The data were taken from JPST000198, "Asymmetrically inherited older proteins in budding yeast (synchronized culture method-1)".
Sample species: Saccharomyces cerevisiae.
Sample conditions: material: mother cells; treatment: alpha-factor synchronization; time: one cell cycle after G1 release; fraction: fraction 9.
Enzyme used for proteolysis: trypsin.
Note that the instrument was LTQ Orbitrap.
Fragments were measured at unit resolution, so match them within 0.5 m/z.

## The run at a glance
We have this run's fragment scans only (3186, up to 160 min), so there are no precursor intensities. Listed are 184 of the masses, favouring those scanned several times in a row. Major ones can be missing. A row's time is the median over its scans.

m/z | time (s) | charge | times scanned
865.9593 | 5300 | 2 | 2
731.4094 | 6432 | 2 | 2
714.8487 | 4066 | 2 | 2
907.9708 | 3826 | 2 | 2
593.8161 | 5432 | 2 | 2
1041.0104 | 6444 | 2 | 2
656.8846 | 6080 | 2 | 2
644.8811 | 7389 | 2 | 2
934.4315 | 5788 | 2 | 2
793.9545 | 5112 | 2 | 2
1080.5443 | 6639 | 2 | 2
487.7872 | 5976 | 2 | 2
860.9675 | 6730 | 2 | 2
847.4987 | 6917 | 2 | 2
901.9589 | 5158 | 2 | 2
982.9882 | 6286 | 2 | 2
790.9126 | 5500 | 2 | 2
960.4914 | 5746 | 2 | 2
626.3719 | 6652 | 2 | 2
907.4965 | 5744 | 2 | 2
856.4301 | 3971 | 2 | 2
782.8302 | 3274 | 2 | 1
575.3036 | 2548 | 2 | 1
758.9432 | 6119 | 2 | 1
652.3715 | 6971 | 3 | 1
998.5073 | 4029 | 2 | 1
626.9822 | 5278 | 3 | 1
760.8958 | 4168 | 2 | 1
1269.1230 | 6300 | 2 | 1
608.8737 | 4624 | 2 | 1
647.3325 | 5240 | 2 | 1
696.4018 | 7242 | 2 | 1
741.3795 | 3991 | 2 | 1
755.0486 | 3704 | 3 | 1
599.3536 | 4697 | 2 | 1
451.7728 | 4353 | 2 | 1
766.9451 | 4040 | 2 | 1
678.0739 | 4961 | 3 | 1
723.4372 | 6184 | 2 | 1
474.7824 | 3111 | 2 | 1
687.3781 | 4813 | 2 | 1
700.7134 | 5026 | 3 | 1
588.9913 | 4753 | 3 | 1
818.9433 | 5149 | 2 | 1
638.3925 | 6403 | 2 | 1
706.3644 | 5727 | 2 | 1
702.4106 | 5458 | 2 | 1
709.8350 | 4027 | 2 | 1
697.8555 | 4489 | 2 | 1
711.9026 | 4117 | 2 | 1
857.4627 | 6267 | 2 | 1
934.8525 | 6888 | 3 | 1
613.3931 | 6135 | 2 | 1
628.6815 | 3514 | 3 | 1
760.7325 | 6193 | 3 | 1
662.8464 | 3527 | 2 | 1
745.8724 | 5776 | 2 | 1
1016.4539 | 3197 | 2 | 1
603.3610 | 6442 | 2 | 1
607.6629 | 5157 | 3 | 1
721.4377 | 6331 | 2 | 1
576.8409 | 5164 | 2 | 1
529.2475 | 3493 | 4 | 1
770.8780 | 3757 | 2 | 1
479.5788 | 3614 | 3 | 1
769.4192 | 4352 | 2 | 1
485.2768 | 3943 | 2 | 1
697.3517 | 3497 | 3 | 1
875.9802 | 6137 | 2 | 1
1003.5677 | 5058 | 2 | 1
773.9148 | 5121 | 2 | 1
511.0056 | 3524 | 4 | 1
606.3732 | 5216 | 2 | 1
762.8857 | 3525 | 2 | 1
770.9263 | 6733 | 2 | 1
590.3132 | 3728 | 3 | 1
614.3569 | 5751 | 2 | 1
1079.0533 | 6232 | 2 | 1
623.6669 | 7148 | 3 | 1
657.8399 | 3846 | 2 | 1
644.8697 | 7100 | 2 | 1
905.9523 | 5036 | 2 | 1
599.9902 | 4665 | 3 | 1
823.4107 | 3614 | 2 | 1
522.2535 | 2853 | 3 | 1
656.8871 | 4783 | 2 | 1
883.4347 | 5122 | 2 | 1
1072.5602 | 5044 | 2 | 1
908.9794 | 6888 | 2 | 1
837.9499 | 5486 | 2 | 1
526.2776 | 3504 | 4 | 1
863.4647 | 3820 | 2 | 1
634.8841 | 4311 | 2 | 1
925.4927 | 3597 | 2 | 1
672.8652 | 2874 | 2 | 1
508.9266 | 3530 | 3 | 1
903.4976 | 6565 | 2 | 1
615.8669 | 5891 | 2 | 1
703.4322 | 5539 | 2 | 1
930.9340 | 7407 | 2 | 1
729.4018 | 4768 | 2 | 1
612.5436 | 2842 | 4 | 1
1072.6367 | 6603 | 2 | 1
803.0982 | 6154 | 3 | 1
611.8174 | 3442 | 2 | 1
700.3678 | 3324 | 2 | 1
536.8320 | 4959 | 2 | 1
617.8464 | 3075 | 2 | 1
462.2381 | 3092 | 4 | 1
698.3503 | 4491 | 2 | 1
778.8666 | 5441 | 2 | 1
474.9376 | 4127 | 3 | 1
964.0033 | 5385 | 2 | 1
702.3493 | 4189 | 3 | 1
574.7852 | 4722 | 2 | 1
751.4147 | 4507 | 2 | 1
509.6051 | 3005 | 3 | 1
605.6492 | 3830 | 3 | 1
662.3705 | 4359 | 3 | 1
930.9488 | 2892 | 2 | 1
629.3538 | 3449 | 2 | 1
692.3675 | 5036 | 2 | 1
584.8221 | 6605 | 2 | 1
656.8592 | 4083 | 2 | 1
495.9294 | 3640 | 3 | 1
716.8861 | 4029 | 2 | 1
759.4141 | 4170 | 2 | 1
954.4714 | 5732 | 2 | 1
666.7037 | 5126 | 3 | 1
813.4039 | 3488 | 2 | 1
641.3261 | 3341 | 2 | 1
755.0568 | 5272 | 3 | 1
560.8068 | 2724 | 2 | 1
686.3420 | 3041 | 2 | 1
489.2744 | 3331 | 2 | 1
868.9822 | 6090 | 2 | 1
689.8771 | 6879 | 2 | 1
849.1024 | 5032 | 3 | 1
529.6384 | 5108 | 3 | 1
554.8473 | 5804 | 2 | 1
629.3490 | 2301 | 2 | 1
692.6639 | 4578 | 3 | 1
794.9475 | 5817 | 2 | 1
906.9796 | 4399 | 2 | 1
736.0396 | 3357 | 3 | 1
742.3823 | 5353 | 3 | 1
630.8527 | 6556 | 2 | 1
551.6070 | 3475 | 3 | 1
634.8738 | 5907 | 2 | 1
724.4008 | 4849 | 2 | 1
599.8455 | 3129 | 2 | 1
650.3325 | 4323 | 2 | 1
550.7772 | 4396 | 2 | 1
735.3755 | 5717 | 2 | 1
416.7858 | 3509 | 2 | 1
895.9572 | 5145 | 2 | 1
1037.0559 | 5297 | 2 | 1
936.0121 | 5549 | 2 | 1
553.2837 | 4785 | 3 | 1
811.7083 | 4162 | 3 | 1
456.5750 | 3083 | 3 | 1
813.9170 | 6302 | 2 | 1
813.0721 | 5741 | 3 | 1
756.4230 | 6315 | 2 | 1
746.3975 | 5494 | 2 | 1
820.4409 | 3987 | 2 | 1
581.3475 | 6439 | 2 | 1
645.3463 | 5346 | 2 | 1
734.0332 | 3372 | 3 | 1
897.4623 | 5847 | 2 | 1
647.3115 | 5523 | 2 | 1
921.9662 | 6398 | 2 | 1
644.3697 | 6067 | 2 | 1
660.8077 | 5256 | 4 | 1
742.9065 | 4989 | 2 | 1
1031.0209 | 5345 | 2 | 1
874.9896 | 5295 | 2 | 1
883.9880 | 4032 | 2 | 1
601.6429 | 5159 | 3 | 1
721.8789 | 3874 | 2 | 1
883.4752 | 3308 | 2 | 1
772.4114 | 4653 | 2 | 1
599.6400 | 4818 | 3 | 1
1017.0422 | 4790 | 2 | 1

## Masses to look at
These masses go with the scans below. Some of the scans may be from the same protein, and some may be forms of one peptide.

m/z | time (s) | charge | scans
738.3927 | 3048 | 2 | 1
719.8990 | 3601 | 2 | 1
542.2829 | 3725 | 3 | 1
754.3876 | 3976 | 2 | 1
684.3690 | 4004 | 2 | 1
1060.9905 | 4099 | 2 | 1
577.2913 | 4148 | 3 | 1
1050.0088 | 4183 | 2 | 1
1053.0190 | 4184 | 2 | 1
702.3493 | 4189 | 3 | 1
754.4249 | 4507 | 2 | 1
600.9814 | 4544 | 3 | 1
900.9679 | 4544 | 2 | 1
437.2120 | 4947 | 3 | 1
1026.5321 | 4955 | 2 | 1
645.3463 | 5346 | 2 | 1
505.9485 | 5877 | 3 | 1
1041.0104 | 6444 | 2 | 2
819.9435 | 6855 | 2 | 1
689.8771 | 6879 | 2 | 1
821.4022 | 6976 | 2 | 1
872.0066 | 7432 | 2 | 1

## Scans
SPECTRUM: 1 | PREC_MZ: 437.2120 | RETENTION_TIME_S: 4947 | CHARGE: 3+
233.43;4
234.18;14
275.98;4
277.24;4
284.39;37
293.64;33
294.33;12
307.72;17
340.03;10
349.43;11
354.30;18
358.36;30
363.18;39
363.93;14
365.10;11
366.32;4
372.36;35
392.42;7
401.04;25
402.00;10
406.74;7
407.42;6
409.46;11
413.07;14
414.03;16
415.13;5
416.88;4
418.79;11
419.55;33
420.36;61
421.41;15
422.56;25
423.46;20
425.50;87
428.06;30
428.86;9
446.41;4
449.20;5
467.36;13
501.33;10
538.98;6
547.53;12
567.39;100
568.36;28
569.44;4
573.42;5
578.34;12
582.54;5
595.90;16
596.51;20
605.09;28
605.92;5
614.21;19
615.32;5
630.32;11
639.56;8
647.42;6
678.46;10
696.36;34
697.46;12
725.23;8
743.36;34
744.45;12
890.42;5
Ranked matches:
1. TDHIFEFWSK (prob. 99%)
Fragment annotation:
* 234.18 = y2
* 284.39 = y4++
* 307.72 = b5++
* 354.30 = b3
* 363.18 = b6-H2O++
* 372.36 = b6++
* 420.36 = y3
* 421.41 = y3 isotope
* 422.56 = y6++
* 449.20 = b4-H2O
* 467.36 = b4
* 547.53 = y8++
* 567.39 = y4
* 568.36 = y4 isotope
* 573.42 = b9-H2O++
* 582.54 = b9++
* 605.09 = y9++
* 614.21 = b5
* 615.32 = b5 isotope
* 696.36 = y5
* 697.46 = y5 isotope
* 743.36 = b6
* 744.45 = b6 isotope
* 890.42 = b7

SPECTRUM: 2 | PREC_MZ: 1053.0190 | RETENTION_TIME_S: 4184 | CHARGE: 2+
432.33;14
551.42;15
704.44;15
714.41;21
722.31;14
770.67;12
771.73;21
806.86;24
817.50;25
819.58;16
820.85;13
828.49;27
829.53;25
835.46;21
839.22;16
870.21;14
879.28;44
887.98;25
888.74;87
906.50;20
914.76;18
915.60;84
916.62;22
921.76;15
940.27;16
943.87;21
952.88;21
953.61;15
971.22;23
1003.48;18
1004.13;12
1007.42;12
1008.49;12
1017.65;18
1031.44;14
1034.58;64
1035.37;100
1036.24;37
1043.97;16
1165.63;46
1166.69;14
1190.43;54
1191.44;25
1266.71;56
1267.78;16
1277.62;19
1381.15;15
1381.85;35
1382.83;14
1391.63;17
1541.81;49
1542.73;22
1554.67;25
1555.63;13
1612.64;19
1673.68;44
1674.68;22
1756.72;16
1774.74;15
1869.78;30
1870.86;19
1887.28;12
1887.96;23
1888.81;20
Ranked matches:
1. VTEYAC[Carbamidomethyl]DTIHSNYLTIAK[Label:13C(6)] (prob. 99%)
Fragment annotation:
* 551.42 = y5
* 714.41 = y6
* 806.86 = y14++
* 828.49 = y7
* 839.22 = b7
* 888.74 = y15++
* 915.60 = y8
* 916.62 = y8 isotope
* 940.27 = b8
* 952.88 = y16++
* 1003.48 = y17++
* 1035.37 = b9-H2O
* 1036.24 = b9-H2O isotope
* 1043.97 = parent-H2O++
* 1165.63 = y10
* 1166.69 = y10 isotope
* 1190.43 = b10
* 1191.44 = b10 isotope
* 1266.71 = y11
* 1267.78 = y11 isotope
* 1277.62 = b11
* 1381.85 = y12
* 1382.83 = y12 isotope
* 1391.63 = b12
* 1541.81 = y13
* 1542.73 = y13 isotope
* 1554.67 = b13
* 1555.63 = b13 isotope

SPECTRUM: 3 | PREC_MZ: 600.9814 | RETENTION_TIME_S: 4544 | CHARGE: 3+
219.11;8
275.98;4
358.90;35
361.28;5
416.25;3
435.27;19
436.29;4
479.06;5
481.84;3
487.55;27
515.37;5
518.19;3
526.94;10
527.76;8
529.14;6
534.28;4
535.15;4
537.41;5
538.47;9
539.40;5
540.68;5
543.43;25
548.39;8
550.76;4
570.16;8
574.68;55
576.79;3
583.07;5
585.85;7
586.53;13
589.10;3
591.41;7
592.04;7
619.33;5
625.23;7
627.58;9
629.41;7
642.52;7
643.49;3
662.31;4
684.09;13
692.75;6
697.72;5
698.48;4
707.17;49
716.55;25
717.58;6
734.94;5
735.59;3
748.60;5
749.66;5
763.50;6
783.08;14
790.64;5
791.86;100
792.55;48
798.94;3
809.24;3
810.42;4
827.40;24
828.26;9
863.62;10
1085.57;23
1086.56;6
Ranked matches:
1. FAGIEITHSEPAIPYR (prob. 99%)
Fragment annotation:
* 219.11 = b2
* 358.90 = y6++
* 361.28 = a4
* 435.27 = y3
* 436.29 = y3 isotope
* 543.43 = b10++
* 548.39 = y4
* 585.85 = y10++
* 619.33 = y5
* 627.58 = b12++
* 642.52 = y11++
* 684.09 = b13++
* 707.17 = y12++
* 716.55 = y6
* 717.58 = y6 isotope
* 763.50 = y13++
* 783.08 = y14-H2O++
* 791.86 = y14++
* 827.40 = y15++ or y7-H2O
* 1085.57 = b10
* 1086.56 = b10 isotope

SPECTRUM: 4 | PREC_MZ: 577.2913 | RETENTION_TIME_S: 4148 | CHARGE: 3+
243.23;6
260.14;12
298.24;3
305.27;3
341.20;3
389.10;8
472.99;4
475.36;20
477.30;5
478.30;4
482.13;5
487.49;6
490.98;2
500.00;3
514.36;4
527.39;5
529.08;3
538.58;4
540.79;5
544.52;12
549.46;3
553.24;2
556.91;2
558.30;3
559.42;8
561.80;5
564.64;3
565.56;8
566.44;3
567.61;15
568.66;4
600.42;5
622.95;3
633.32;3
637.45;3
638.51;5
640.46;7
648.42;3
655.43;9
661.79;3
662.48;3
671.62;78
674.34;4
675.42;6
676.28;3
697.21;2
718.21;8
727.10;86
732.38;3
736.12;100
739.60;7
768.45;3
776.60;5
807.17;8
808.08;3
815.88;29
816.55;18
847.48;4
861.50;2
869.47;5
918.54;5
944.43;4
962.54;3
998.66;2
Ranked matches:
1. VC[Carbamidomethyl]EPFVETIQSVHGK (prob. 99%)
Fragment annotation:
* 260.14 = b2
* 341.20 = y3
* 389.10 = b3
* 500.00 = y9++
* 527.39 = y5
* 544.52 = y14+++
* 549.46 = y10++
* 622.95 = y11++
* 633.32 = b5
* 655.43 = y6
* 671.62 = y12++
* 727.10 = y13-H2O++
* 732.38 = b6
* 736.12 = y13++
* 768.45 = y7
* 807.17 = y14-H2O++
* 815.88 = y14++
* 861.50 = b7
* 869.47 = y8
* 962.54 = b8
* 998.66 = y9

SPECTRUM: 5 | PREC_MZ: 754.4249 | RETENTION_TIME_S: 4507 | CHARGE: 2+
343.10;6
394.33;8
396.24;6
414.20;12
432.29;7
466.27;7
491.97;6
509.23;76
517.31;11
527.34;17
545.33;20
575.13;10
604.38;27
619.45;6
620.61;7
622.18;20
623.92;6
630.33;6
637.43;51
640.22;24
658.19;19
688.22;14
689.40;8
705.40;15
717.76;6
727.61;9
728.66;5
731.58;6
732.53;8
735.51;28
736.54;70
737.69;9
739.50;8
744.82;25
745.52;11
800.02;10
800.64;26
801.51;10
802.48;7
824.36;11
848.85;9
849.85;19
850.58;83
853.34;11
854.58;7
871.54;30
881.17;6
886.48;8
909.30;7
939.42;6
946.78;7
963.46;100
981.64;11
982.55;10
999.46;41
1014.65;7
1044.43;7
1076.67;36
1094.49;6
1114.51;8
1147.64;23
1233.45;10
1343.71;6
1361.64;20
Ranked matches:
1. SSSVAIINVQDLQK[Label:13C(6)] (prob. 99%)
Fragment annotation:
* 343.10 = b4-H2O
* 394.33 = y3
* 414.20 = b5-H2O
* 432.29 = b5
* 509.23 = y4
* 517.31 = a6
* 527.34 = b6-H2O
* 545.33 = b6
* 619.45 = y5-H2O
* 623.92 = y11++
* 630.33 = a7
* 637.43 = y5
* 736.54 = y6
* 737.69 = y6 isotope
* 745.52 = parent-H2O++
* 850.58 = y7
* 871.54 = b9
* 963.46 = y8
* 981.64 = b10-H2O
* 999.46 = b10
* 1076.67 = y9
* 1114.51 = b11
* 1147.64 = y10

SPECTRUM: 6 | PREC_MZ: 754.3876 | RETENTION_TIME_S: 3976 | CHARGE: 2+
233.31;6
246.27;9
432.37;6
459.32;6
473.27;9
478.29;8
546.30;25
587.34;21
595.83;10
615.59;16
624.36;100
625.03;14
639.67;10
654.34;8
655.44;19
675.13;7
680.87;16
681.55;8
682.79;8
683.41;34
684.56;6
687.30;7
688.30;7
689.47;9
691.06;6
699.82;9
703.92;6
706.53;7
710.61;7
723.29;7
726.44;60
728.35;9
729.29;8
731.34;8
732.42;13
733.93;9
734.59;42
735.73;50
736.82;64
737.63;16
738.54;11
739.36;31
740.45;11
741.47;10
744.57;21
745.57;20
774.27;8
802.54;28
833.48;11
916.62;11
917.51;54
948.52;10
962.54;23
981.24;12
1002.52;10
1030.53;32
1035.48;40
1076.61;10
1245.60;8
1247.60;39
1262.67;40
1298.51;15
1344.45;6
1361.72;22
Ranked matches:
1. FIGC[Carbamidomethyl]IDLHNGEVK[Label:13C(6)] (prob. 99%)
Fragment annotation:
* 233.31 = a2
* 459.32 = y8++
* 478.29 = b4
* 595.83 = y10++
* 624.36 = y11++
* 680.87 = y12++
* 688.30 = b6-H2O
* 689.47 = y6
* 706.53 = b6
* 802.54 = y7
* 917.51 = y8
* 1030.53 = y9
* 1247.60 = y11

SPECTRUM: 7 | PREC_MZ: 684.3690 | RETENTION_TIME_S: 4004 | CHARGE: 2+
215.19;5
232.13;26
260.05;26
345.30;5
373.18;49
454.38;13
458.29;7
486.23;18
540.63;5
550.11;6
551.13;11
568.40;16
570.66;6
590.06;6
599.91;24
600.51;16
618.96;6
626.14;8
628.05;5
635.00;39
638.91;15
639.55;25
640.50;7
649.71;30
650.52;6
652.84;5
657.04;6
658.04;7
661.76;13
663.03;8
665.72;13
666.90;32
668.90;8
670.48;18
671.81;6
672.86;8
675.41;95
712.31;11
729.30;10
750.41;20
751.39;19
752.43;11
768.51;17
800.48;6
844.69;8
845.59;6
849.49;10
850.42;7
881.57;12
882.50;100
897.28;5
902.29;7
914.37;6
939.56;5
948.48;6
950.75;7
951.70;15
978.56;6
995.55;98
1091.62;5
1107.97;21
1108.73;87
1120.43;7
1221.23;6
Ranked matches:
1. C[Carbamidomethyl]VIINEANSLTK[Label:13C(6)] (prob. 99%)
Fragment annotation:
* 232.13 = a2
* 260.05 = b2
* 345.30 = a3
* 373.18 = b3
* 454.38 = y4
* 458.29 = a4
* 486.23 = b4
* 568.40 = y5
* 600.51 = b5
* 639.55 = y6
* 640.50 = y6 isotope
* 675.41 = parent-H2O++
* 712.31 = b6-NH3
* 729.30 = b6
* 750.41 = y7-H2O
* 768.51 = y7
* 800.48 = b7
* 882.50 = y8
* 914.37 = b8
* 978.56 = y9-NH3
* 995.55 = y9
* 1091.62 = y10-NH3
* 1108.73 = y10

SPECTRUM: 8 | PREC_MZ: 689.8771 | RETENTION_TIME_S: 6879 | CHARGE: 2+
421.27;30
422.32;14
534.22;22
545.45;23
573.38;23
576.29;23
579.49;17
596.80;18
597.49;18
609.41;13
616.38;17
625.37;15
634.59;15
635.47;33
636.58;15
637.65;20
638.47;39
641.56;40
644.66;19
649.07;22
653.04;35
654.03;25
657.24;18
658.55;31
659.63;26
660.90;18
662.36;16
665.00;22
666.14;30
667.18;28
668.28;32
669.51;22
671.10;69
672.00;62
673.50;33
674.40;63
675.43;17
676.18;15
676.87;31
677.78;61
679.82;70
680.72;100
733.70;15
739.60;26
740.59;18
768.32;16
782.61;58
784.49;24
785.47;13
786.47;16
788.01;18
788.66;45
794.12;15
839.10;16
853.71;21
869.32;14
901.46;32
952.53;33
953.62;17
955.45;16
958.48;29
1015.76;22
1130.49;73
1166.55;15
Ranked matches:
1. FTDGGLFTLFVR[Label:13C(6)] (prob. 99%)
Fragment annotation:
* 421.27 = b4
* 573.38 = b6-H2O
* 616.38 = y11++
* 641.56 = y5
* 680.72 = parent-H2O++
* 788.66 = y6
* 901.46 = y7
* 952.53 = b9
* 953.62 = b9 isotope
* 958.48 = y8
* 1015.76 = y9
* 1130.49 = y10

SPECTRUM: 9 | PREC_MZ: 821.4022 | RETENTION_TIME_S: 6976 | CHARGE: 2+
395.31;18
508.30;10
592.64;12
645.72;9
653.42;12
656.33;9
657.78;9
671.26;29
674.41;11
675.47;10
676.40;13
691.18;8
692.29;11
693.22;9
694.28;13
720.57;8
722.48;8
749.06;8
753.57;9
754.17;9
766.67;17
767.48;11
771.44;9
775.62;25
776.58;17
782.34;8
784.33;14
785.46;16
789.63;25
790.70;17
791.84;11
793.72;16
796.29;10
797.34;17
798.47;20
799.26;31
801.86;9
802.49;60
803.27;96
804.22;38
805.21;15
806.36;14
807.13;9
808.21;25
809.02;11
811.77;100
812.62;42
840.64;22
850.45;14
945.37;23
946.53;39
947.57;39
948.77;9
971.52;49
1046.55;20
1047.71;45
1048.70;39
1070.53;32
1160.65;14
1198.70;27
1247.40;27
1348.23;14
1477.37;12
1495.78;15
Ranked matches:
1. DGSALQVMSNMLTFK (prob. 99%)
Fragment annotation:
* 395.31 = y3
* 508.30 = y4
* 653.42 = b7-H2O
* 656.33 = y11++
* 671.26 = b7
* 753.57 = y6
* 784.33 = b8-H2O
* 785.46 = b8-NH3
* 802.49 = b8
* 840.64 = y7
* 971.52 = y8
* 1070.53 = y9
* 1198.70 = y10
* 1495.78 = b14

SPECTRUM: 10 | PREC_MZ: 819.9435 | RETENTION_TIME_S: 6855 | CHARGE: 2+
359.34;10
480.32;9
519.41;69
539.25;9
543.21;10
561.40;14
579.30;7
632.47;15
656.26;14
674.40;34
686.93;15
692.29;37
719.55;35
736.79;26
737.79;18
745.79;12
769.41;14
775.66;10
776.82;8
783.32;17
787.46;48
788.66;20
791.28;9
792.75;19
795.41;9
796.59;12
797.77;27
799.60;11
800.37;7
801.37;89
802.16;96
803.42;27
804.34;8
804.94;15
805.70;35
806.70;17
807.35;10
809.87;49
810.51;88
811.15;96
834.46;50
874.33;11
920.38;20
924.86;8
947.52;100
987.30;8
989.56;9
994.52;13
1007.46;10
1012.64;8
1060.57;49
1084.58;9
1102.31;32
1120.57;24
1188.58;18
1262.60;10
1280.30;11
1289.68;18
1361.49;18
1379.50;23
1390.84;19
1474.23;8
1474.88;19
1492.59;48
Ranked matches:
1. TFTTQILDSLC[Carbamidomethyl]VLK (prob. 99%)
Fragment annotation:
* 359.34 = y3
* 519.41 = y4
* 561.40 = b5-H2O
* 579.30 = b5
* 632.47 = y5
* 674.40 = b6-H2O
* 692.29 = b6
* 719.55 = y6
* 769.41 = y13++
* 787.46 = b7-H2O
* 788.66 = b7-H2O isotope
* 811.15 = parent-H2O++
* 834.46 = y7
* 920.38 = b8
* 947.52 = y8
* 989.56 = b9-H2O
* 1007.46 = b9
* 1060.57 = y9
* 1120.57 = b10
* 1188.58 = y10
* 1262.60 = b11-H2O
* 1289.68 = y11
* 1379.50 = b12
* 1390.84 = y12
* 1474.88 = b13-H2O
* 1492.59 = b13

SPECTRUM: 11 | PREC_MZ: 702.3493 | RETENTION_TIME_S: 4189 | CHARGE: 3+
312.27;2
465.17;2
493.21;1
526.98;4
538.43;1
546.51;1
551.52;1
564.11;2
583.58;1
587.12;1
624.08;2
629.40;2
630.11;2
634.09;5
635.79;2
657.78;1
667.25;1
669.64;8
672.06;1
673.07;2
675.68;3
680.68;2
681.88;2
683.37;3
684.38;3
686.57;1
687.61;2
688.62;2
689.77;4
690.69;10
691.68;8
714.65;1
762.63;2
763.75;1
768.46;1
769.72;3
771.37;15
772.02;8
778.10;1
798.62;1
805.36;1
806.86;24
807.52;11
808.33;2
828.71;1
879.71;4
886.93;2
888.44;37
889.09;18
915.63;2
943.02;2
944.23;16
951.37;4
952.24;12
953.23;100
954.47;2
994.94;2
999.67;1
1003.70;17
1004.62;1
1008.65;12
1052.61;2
Same neutral mass as scan 2, in a different charge state and at about the same time. Shared peaks include that scan's y8, y14++, y15++, y16++ and y17++.
Ranked matches:
1. VTEYAC[Carbamidomethyl]DTIHSNYLTIAK[Label:13C(6)] (prob. 99%)
Fragment annotation:
* 526.98 = y9++
* 634.09 = y11++
* 635.79 = y16+++
* 669.64 = y17+++
* 771.37 = y13++
* 806.86 = y14++
* 888.44 = y15++
* 915.63 = y8
* 944.23 = y16-H2O++
* 953.23 = y16++
* 1003.70 = y17++

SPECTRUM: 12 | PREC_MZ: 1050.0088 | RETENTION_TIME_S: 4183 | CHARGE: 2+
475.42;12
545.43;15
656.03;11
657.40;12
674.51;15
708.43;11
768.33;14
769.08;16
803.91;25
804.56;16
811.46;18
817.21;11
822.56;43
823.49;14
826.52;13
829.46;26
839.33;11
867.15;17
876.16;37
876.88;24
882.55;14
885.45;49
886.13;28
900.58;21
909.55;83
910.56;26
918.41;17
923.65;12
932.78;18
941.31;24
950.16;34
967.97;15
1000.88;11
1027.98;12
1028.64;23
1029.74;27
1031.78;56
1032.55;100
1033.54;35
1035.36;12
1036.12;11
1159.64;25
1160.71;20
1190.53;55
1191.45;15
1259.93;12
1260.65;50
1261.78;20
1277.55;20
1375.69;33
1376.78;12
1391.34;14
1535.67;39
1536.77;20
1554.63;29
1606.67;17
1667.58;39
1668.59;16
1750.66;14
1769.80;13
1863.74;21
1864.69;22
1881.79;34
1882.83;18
Relative to scan 2, the neutral mass is about 6.02 Da lighter. Shared peaks include scan 2's b7, b10, b11 and b13. Shifted by that mass: scan 2's y5 to 545.43, y6 to 708.43, y7 to 822.56, y8 to 909.55, y10 to 1159.64.
Ranked matches:
1. VTEYAC[Carbamidomethyl]DTIHSNYLTIAK (prob. 99%)
Fragment annotation:
* 545.43 = y5
* 708.43 = y6
* 768.33 = y13++
* 803.91 = y14++
* 822.56 = y7
* 823.49 = y7 isotope
* 839.33 = b7
* 885.45 = y15++
* 909.55 = y8
* 910.56 = y8 isotope
* 950.16 = y16++
* 1035.36 = b9-H2O
* 1159.64 = y10
* 1160.71 = y10 isotope
* 1190.53 = b10
* 1191.45 = b10 isotope
* 1260.65 = y11
* 1261.78 = y11 isotope
* 1277.55 = b11
* 1375.69 = y12
* 1376.78 = y12 isotope
* 1535.67 = y13
* 1536.77 = y13 isotope
* 1554.63 = b13
* 1606.67 = y14
* 1667.58 = b14
* 1668.59 = b14 isotope
* 1750.66 = b15-H2O
* 1769.80 = y15
* 1863.74 = b16-H2O
* 1864.69 = b16-H2O isotope
* 1881.79 = b16
* 1882.83 = b16 isotope

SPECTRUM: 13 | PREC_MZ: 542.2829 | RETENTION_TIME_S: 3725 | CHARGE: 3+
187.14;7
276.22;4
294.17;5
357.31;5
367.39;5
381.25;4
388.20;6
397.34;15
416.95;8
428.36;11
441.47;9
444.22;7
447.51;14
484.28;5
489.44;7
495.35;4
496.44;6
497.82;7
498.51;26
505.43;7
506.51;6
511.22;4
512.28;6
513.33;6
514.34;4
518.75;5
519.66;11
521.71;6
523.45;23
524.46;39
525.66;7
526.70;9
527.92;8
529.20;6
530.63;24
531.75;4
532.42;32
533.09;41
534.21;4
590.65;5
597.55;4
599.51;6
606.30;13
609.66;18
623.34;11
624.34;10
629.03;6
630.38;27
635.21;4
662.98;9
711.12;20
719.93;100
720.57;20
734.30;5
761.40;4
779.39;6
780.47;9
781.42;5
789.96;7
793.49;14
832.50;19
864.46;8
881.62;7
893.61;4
Ranked matches:
1. GENLHPLAYSDAPLK (prob. 99%)
Fragment annotation:
* 187.14 = b2
* 276.22 = b5++
* 357.31 = y3
* 381.25 = b7++
* 397.34 = y7++
* 416.95 = b8++
* 428.36 = y4
* 498.51 = b9++
* 533.09 = b10-H2O++
* 599.51 = b11++
* 606.30 = y11++
* 630.38 = y6
* 662.98 = y12++
* 711.12 = y13-H2O++
* 719.93 = y13++
* 761.40 = b7
* 793.49 = y7
* 832.50 = b8
* 864.46 = y8

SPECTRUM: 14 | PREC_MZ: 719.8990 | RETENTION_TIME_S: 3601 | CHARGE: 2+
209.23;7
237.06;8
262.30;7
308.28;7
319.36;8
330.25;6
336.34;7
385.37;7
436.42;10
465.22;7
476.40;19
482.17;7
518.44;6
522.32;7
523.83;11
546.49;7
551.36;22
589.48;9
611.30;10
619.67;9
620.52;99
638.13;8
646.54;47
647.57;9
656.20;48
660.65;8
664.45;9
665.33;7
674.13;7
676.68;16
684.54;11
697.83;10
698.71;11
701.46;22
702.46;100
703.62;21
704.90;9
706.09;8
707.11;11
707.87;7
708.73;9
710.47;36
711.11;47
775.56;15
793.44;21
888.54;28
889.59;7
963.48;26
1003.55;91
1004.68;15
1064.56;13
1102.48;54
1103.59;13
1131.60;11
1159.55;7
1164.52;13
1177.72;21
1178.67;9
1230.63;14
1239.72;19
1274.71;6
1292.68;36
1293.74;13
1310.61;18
Ranked matches:
1. KAHVDLEGLTLDK (prob. 99%)
Fragment annotation:
* 262.30 = y2
* 319.36 = b3-H2O
* 436.42 = b4
* 476.40 = y4
* 551.36 = b5
* 589.48 = y5 or b11++
* 611.30 = y11-H2O++
* 620.52 = y11++
* 646.54 = y6
* 647.57 = y6 isotope
* 656.20 = y12++
* 664.45 = b6
* 711.11 = parent-H2O++
* 775.56 = y7 or b7-H2O
* 793.44 = b7
* 888.54 = y8
* 889.59 = y8 isotope
* 963.48 = b9
* 1003.55 = y9
* 1004.68 = y9 isotope
* 1064.56 = b10
* 1102.48 = y10
* 1103.59 = y10 isotope
* 1159.55 = b11-H2O
* 1177.72 = b11
* 1178.67 = b11 isotope
* 1239.72 = y11
* 1274.71 = b12-H2O
* 1292.68 = b12
* 1310.61 = y12

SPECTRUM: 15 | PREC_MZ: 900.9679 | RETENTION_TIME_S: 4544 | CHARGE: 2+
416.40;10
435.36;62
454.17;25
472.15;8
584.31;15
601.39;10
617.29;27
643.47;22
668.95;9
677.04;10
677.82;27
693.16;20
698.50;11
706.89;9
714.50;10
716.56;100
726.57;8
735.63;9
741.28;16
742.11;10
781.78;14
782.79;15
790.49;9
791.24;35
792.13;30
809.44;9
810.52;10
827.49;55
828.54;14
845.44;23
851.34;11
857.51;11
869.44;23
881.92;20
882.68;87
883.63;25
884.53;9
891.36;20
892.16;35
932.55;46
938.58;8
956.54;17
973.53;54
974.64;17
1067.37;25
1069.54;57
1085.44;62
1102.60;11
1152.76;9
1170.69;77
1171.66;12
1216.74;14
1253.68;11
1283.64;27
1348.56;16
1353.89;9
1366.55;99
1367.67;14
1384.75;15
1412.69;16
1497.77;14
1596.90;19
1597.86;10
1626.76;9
The same neutral mass as scan 3, in a different charge state and at about the same time. Shared peaks include that scan's b10, y3, y6 and y12++.
Ranked matches:
1. FAGIEITHSEPAIPYR (prob. 99%)
Fragment annotation:
* 435.36 = y3
* 601.39 = y5-H2O
* 706.89 = y12++
* 714.50 = b7-H2O
* 716.56 = y6
* 827.49 = y15++
* 845.44 = y7
* 851.34 = b8-H2O
* 869.44 = b8
* 892.16 = parent-H2O++
* 932.55 = y8
* 938.58 = b9-H2O
* 956.54 = b9
* 1067.37 = b10-H2O
* 1069.54 = y9
* 1085.44 = b10
* 1170.69 = y10
* 1171.66 = y10 isotope
* 1253.68 = b12
* 1283.64 = y11
* 1348.56 = b13-H2O
* 1366.55 = b13
* 1367.67 = b13 isotope
* 1412.69 = y12
* 1626.76 = b15

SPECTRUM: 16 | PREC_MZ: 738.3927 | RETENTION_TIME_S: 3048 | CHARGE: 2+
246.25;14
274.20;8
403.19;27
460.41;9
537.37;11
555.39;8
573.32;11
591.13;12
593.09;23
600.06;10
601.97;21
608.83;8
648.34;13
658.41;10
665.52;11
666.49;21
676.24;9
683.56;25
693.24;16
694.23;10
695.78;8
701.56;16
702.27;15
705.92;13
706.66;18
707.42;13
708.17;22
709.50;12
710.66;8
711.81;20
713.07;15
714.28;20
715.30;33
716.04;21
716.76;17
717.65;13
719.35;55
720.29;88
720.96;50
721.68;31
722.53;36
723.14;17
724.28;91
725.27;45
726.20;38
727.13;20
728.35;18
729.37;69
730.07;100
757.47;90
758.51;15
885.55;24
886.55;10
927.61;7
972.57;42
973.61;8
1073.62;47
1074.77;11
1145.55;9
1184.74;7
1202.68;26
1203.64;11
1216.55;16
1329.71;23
Ranked matches:
1. C[Carbamidomethyl]LETSKPTVEALK (prob. 99%)
Fragment annotation:
* 246.25 = a2
* 274.20 = b2
* 403.19 = b3
* 460.41 = y4
* 537.37 = y10++
* 573.32 = b5-H2O or b10++
* 591.13 = b5
* 601.97 = y11++
* 608.83 = b11++
* 658.41 = y12++
* 665.52 = b12++
* 702.27 = b6-NH3
* 719.35 = b6
* 729.37 = parent-H2O++
* 757.47 = y7
* 758.51 = y7 isotope
* 885.55 = y8
* 886.55 = y8 isotope
* 972.57 = y9
* 973.61 = y9 isotope
* 1073.62 = y10
* 1074.77 = y10 isotope
* 1145.55 = b10
* 1184.74 = y11-H2O
* 1202.68 = y11
* 1203.64 = y11 isotope
* 1216.55 = b11
* 1329.71 = b12

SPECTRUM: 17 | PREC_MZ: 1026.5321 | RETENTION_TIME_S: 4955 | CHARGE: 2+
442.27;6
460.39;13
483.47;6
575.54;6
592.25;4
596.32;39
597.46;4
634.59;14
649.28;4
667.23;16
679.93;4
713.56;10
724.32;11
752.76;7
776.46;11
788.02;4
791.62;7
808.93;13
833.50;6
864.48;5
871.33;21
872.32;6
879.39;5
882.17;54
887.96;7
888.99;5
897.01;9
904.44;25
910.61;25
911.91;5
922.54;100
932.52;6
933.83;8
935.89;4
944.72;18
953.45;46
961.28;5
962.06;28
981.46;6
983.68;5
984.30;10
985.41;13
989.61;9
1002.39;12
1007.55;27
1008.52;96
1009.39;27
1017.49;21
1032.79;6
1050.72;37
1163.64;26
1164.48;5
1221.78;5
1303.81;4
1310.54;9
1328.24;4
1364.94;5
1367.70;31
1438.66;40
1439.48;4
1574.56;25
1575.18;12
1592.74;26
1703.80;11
Ranked matches:
1. EC[Carbamidomethyl]PNIAGFIKPHIDEALK (prob. 99%)
Fragment annotation:
* 442.27 = y4-H2O
* 460.39 = y4
* 596.32 = b5-H2O
* 597.46 = b5-H2O isotope
* 667.23 = b6-H2O
* 724.32 = b7-H2O
* 776.46 = y14++
* 833.50 = y15++
* 871.33 = b8-H2O
* 882.17 = y16++
* 897.01 = b16++
* 904.44 = y8-H2O
* 922.54 = y8
* 953.45 = b17++
* 962.06 = y17++
* 984.30 = b9-H2O
* 985.41 = b9-NH3
* 1002.39 = b9
* 1017.49 = parent-H2O++
* 1050.72 = y9
* 1163.64 = y10
* 1164.48 = y10 isotope
* 1310.54 = y11
* 1367.70 = y12
* 1438.66 = y13
* 1439.48 = y13 isotope
* 1574.56 = b14-H2O
* 1592.74 = b14
* 1703.80 = b15-H2O

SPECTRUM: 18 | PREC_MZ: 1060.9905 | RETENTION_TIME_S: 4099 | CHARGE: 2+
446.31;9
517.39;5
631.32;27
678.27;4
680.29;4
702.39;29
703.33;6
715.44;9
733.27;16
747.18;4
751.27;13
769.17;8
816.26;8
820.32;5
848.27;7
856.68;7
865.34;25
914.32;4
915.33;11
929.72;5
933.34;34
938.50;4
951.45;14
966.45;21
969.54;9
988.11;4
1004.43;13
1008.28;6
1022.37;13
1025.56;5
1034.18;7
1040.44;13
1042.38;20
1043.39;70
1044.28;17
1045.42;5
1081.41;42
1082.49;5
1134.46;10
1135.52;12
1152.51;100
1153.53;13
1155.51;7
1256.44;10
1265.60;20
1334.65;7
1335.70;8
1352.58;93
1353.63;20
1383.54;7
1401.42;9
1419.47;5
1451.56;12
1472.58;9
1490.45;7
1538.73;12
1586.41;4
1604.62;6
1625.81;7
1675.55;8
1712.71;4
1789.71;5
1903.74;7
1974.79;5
Ranked matches:
1. SSAYSSSVSIADTYANANNAK (prob. 99%)
Fragment annotation:
* 446.31 = y4
* 517.39 = y5
* 631.32 = y6
* 702.39 = y7
* 703.33 = y7 isotope
* 751.27 = b8-H2O
* 769.17 = b8
* 865.34 = y8
* 938.50 = y18++
* 951.45 = b10-H2O
* 966.45 = y9
* 969.54 = b10
* 1022.37 = b11-H2O
* 1040.44 = b11
* 1081.41 = y10
* 1082.49 = y10 isotope
* 1134.46 = y11-H2O
* 1135.52 = y11-NH3
* 1152.51 = y11
* 1153.53 = y11 isotope
* 1155.51 = b12
* 1256.44 = b13
* 1265.60 = y12
* 1334.65 = y13-H2O
* 1352.58 = y13
* 1353.63 = y13 isotope
* 1419.47 = b14
* 1451.56 = y14
* 1472.58 = b15-H2O
* 1538.73 = y15
* 1604.62 = b16
* 1625.81 = y16
* 1712.71 = y17
* 1789.71 = b18
* 1903.74 = b19
* 1974.79 = b20

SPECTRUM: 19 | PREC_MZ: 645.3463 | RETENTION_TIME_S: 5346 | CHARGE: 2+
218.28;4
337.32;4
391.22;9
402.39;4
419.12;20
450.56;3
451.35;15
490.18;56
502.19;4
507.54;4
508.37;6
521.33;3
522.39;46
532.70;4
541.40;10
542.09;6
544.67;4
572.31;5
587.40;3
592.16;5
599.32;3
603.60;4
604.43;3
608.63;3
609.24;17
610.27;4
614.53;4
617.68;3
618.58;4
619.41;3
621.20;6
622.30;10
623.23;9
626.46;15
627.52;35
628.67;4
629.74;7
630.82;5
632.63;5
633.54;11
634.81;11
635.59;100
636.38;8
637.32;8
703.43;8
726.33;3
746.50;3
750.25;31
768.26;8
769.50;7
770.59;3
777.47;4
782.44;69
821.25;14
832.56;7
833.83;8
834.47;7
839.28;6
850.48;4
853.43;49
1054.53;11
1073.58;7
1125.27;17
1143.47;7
Ranked matches:
1. ESGYAFIANLAK[Label:13C(6)] (prob. 99%)
Fragment annotation:
* 337.32 = y3
* 419.12 = b4-H2O
* 451.35 = y4
* 490.18 = b5-H2O
* 508.37 = b5
* 522.39 = y5
* 635.59 = y6
* 637.32 = b6-H2O
* 750.25 = b7-H2O
* 768.26 = b7
* 782.44 = y7
* 821.25 = b8-H2O
* 839.28 = b8
* 853.43 = y8
* 1073.58 = y10

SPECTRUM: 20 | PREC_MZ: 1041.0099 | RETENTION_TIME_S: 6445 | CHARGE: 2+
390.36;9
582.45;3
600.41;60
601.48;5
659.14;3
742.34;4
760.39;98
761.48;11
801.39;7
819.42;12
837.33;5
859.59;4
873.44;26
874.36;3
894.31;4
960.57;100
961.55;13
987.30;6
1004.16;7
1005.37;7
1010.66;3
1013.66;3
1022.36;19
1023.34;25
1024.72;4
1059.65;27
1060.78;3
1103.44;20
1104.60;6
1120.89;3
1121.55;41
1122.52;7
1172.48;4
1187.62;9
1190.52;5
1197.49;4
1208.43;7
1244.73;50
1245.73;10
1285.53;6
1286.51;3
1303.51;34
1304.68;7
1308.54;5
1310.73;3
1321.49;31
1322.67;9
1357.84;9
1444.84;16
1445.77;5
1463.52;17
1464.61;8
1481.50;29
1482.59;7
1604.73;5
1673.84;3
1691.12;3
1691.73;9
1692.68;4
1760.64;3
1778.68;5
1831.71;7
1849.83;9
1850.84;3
Ranked matches:
1. TFDLC[Carbamidomethyl]SLGQVSLC[Carbamidomethyl]PLSAGR (prob. 99%)
Fragment annotation:
* 390.36 = y4
* 582.45 = y6-H2O
* 600.41 = y6
* 601.48 = y6 isotope
* 742.34 = y7-H2O
* 760.39 = y7
* 761.48 = y7 isotope
* 819.42 = b7-H2O
* 837.33 = b7
* 859.59 = y16++
* 873.44 = y8
* 874.36 = y8 isotope
* 894.31 = b8
* 960.57 = y9
* 961.55 = y9 isotope
* 1022.36 = b9
* 1059.65 = y10
* 1060.78 = y10 isotope
* 1103.44 = b10-H2O
* 1121.55 = b10
* 1122.52 = b10 isotope
* 1187.62 = y11
* 1190.52 = b11-H2O
* 1208.43 = b11
* 1244.73 = y12
* 1245.73 = y12 isotope
* 1303.51 = b12-H2O
* 1321.49 = b12
* 1322.67 = b12 isotope
* 1357.84 = y13
* 1444.84 = y14
* 1445.77 = y14 isotope
* 1463.52 = b13-H2O
* 1481.50 = b13
* 1482.59 = b13 isotope
* 1604.73 = y15
* 1673.84 = b15-H2O
* 1691.73 = b15
* 1692.68 = b15 isotope
* 1778.68 = b16
* 1849.83 = b17
* 1850.84 = b17 isotope

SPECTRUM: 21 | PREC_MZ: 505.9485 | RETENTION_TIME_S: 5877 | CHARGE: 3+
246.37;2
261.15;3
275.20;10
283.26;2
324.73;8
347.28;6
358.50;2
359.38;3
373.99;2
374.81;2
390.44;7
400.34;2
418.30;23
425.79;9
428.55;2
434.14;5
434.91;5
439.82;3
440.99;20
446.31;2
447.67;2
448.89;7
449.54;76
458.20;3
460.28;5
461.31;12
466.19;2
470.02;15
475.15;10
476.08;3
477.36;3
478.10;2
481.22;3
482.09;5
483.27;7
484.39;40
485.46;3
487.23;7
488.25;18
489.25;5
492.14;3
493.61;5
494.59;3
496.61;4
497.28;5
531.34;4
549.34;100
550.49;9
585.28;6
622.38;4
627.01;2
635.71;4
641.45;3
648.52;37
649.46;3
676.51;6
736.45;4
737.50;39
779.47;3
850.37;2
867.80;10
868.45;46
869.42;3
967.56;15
Ranked matches: no peptide assigned

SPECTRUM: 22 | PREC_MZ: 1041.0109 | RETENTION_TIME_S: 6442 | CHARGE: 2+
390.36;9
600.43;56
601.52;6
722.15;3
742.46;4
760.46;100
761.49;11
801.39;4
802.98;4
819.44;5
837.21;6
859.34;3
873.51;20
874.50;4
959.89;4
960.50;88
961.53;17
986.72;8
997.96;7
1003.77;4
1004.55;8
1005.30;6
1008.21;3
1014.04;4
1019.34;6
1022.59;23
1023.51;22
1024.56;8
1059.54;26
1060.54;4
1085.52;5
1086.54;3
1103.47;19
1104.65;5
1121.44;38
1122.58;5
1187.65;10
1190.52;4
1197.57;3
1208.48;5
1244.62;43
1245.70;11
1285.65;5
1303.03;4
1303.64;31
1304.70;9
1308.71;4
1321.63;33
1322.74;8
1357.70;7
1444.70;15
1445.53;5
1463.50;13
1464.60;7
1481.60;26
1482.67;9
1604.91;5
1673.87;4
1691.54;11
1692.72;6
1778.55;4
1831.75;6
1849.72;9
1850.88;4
The same precursor as scan 20 and at about the same time. Shared peaks include scan 20's y9, y10, y11, y12, y13, y14, y15 and y16++.
Ranked matches:
1. TFDLC[Carbamidomethyl]SLGQVSLC[Carbamidomethyl]PLSAGR (prob. 99%)
Fragment annotation:
* 390.36 = y4
* 600.43 = y6
* 601.52 = y6 isotope
* 742.46 = y7-H2O
* 760.46 = y7
* 761.49 = y7 isotope
* 802.98 = y15++
* 819.44 = b7-H2O
* 837.21 = b7
* 859.34 = y16++
* 873.51 = y8
* 874.50 = y8 isotope
* 960.50 = y9
* 961.53 = y9 isotope
* 1004.55 = b9-H2O
* 1005.30 = b9-NH3
* 1022.59 = b9
* 1059.54 = y10
* 1060.54 = y10 isotope
* 1103.47 = b10-H2O
* 1104.65 = b10-H2O isotope
* 1121.44 = b10
* 1122.58 = b10 isotope
* 1187.65 = y11
* 1190.52 = b11-H2O
* 1208.48 = b11
* 1244.62 = y12
* 1245.70 = y12 isotope
* 1303.64 = b12-H2O
* 1321.63 = b12
* 1322.74 = b12 isotope
* 1357.70 = y13
* 1444.70 = y14
* 1445.53 = y14 isotope
* 1463.50 = b13-H2O
* 1481.60 = b13
* 1482.67 = b13 isotope
* 1604.91 = y15
* 1673.87 = b15-H2O
* 1691.54 = b15
* 1692.72 = b15 isotope
* 1831.75 = b17-H2O
* 1849.72 = b17
* 1850.88 = b17 isotope

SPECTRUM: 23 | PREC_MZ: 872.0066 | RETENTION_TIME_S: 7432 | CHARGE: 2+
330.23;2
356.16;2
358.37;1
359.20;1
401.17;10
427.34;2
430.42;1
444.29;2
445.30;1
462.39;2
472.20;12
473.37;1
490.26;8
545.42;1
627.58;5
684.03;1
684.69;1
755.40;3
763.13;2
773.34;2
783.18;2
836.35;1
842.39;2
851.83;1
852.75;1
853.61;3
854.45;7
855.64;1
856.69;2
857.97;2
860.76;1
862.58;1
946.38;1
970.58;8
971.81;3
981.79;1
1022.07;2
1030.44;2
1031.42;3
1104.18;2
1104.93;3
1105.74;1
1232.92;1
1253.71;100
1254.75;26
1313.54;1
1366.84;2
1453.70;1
Ranked matches:
1. FAASIPSVVNVLDAVIK (prob. 99%)
Fragment annotation:
* 462.39 = a5
* 472.20 = b5-H2O
* 473.37 = b5-H2O isotope
* 490.26 = b5
* 627.58 = y12++
* 755.40 = b8-H2O
* 853.61 = y8-H2O
* 970.58 = y9
* 1253.71 = y12
* 1254.75 = y12 isotope

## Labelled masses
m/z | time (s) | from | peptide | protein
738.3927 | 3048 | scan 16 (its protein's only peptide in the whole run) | C[Carbamidomethyl]LETSKPTVEALK | YNL108C (rests on one peptide)
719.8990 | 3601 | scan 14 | KAHVDLEGLTLDK | ARG1
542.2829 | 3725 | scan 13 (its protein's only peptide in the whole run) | GENLHPLAYSDAPLK | INP52 (rests on one peptide)
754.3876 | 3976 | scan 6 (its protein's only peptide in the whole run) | FIGC[Carbamidomethyl]IDLHNGEVK[Label:13C(6)] | HIS6 (rests on one peptide)
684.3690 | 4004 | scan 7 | C[Carbamidomethyl]VIINEANSLTK[Label:13C(6)] | RFC5
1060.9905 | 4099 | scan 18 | SSAYSSSVSIADTYANANNAK | ASK10
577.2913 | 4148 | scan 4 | VC[Carbamidomethyl]EPFVETIQSVHGK | ARG5,6
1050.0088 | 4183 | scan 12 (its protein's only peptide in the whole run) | VTEYAC[Carbamidomethyl]DTIHSNYLTIAK | UBP14 (rests on one peptide)
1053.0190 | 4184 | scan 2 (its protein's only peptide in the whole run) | VTEYAC[Carbamidomethyl]DTIHSNYLTIAK[Label:13C(6)] | UBP14 (rests on one peptide)
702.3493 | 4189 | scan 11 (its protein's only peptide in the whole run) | VTEYAC[Carbamidomethyl]DTIHSNYLTIAK[Label:13C(6)] | UBP14 (rests on one peptide)
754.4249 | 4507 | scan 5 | SSSVAIINVQDLQK[Label:13C(6)] | ARG5,6
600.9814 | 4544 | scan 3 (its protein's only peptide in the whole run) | FAGIEITHSEPAIPYR | RIA1 (rests on one peptide)
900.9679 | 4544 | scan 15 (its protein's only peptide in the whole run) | FAGIEITHSEPAIPYR | RIA1 (rests on one peptide)
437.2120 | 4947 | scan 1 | TDHIFEFWSK | CYM1
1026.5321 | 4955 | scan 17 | EC[Carbamidomethyl]PNIAGFIKPHIDEALK | RTN1
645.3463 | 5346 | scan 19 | ESGYAFIANLAK[Label:13C(6)] | KAP123
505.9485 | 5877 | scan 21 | no label | -
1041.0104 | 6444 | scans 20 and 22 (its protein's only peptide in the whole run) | TFDLC[Carbamidomethyl]SLGQVSLC[Carbamidomethyl]PLSAGR | FLC2 (rests on one peptide)
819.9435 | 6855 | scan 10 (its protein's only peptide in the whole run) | TFTTQILDSLC[Carbamidomethyl]VLK | YAK1 (rests on one peptide)
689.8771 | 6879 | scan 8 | FTDGGLFTLFVR[Label:13C(6)] | QCR2
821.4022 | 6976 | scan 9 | DGSALQVMSNMLTFK | CYM1
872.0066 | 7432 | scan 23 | FAASIPSVVNVLDAVIK | KAP123

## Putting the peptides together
- Scans 1 and 9: 2 peptides of Presequence protease, mitochondrial (CYM1, P32898). These scans cover residues 647-656 and 829-843 of its 989 residues.
- Scans 4 and 5: 2 peptides of Protein ARG5,6, mitochondrial (ARG5,6, Q01217). These scans cover residues 323-336 and 619-633 of its 863 residues.
- Scans 19 and 23: 2 peptides of Importin subunit beta-4 (KAP123, P40069). These scans cover residues 208-224 and 592-603 of its 1113 residues.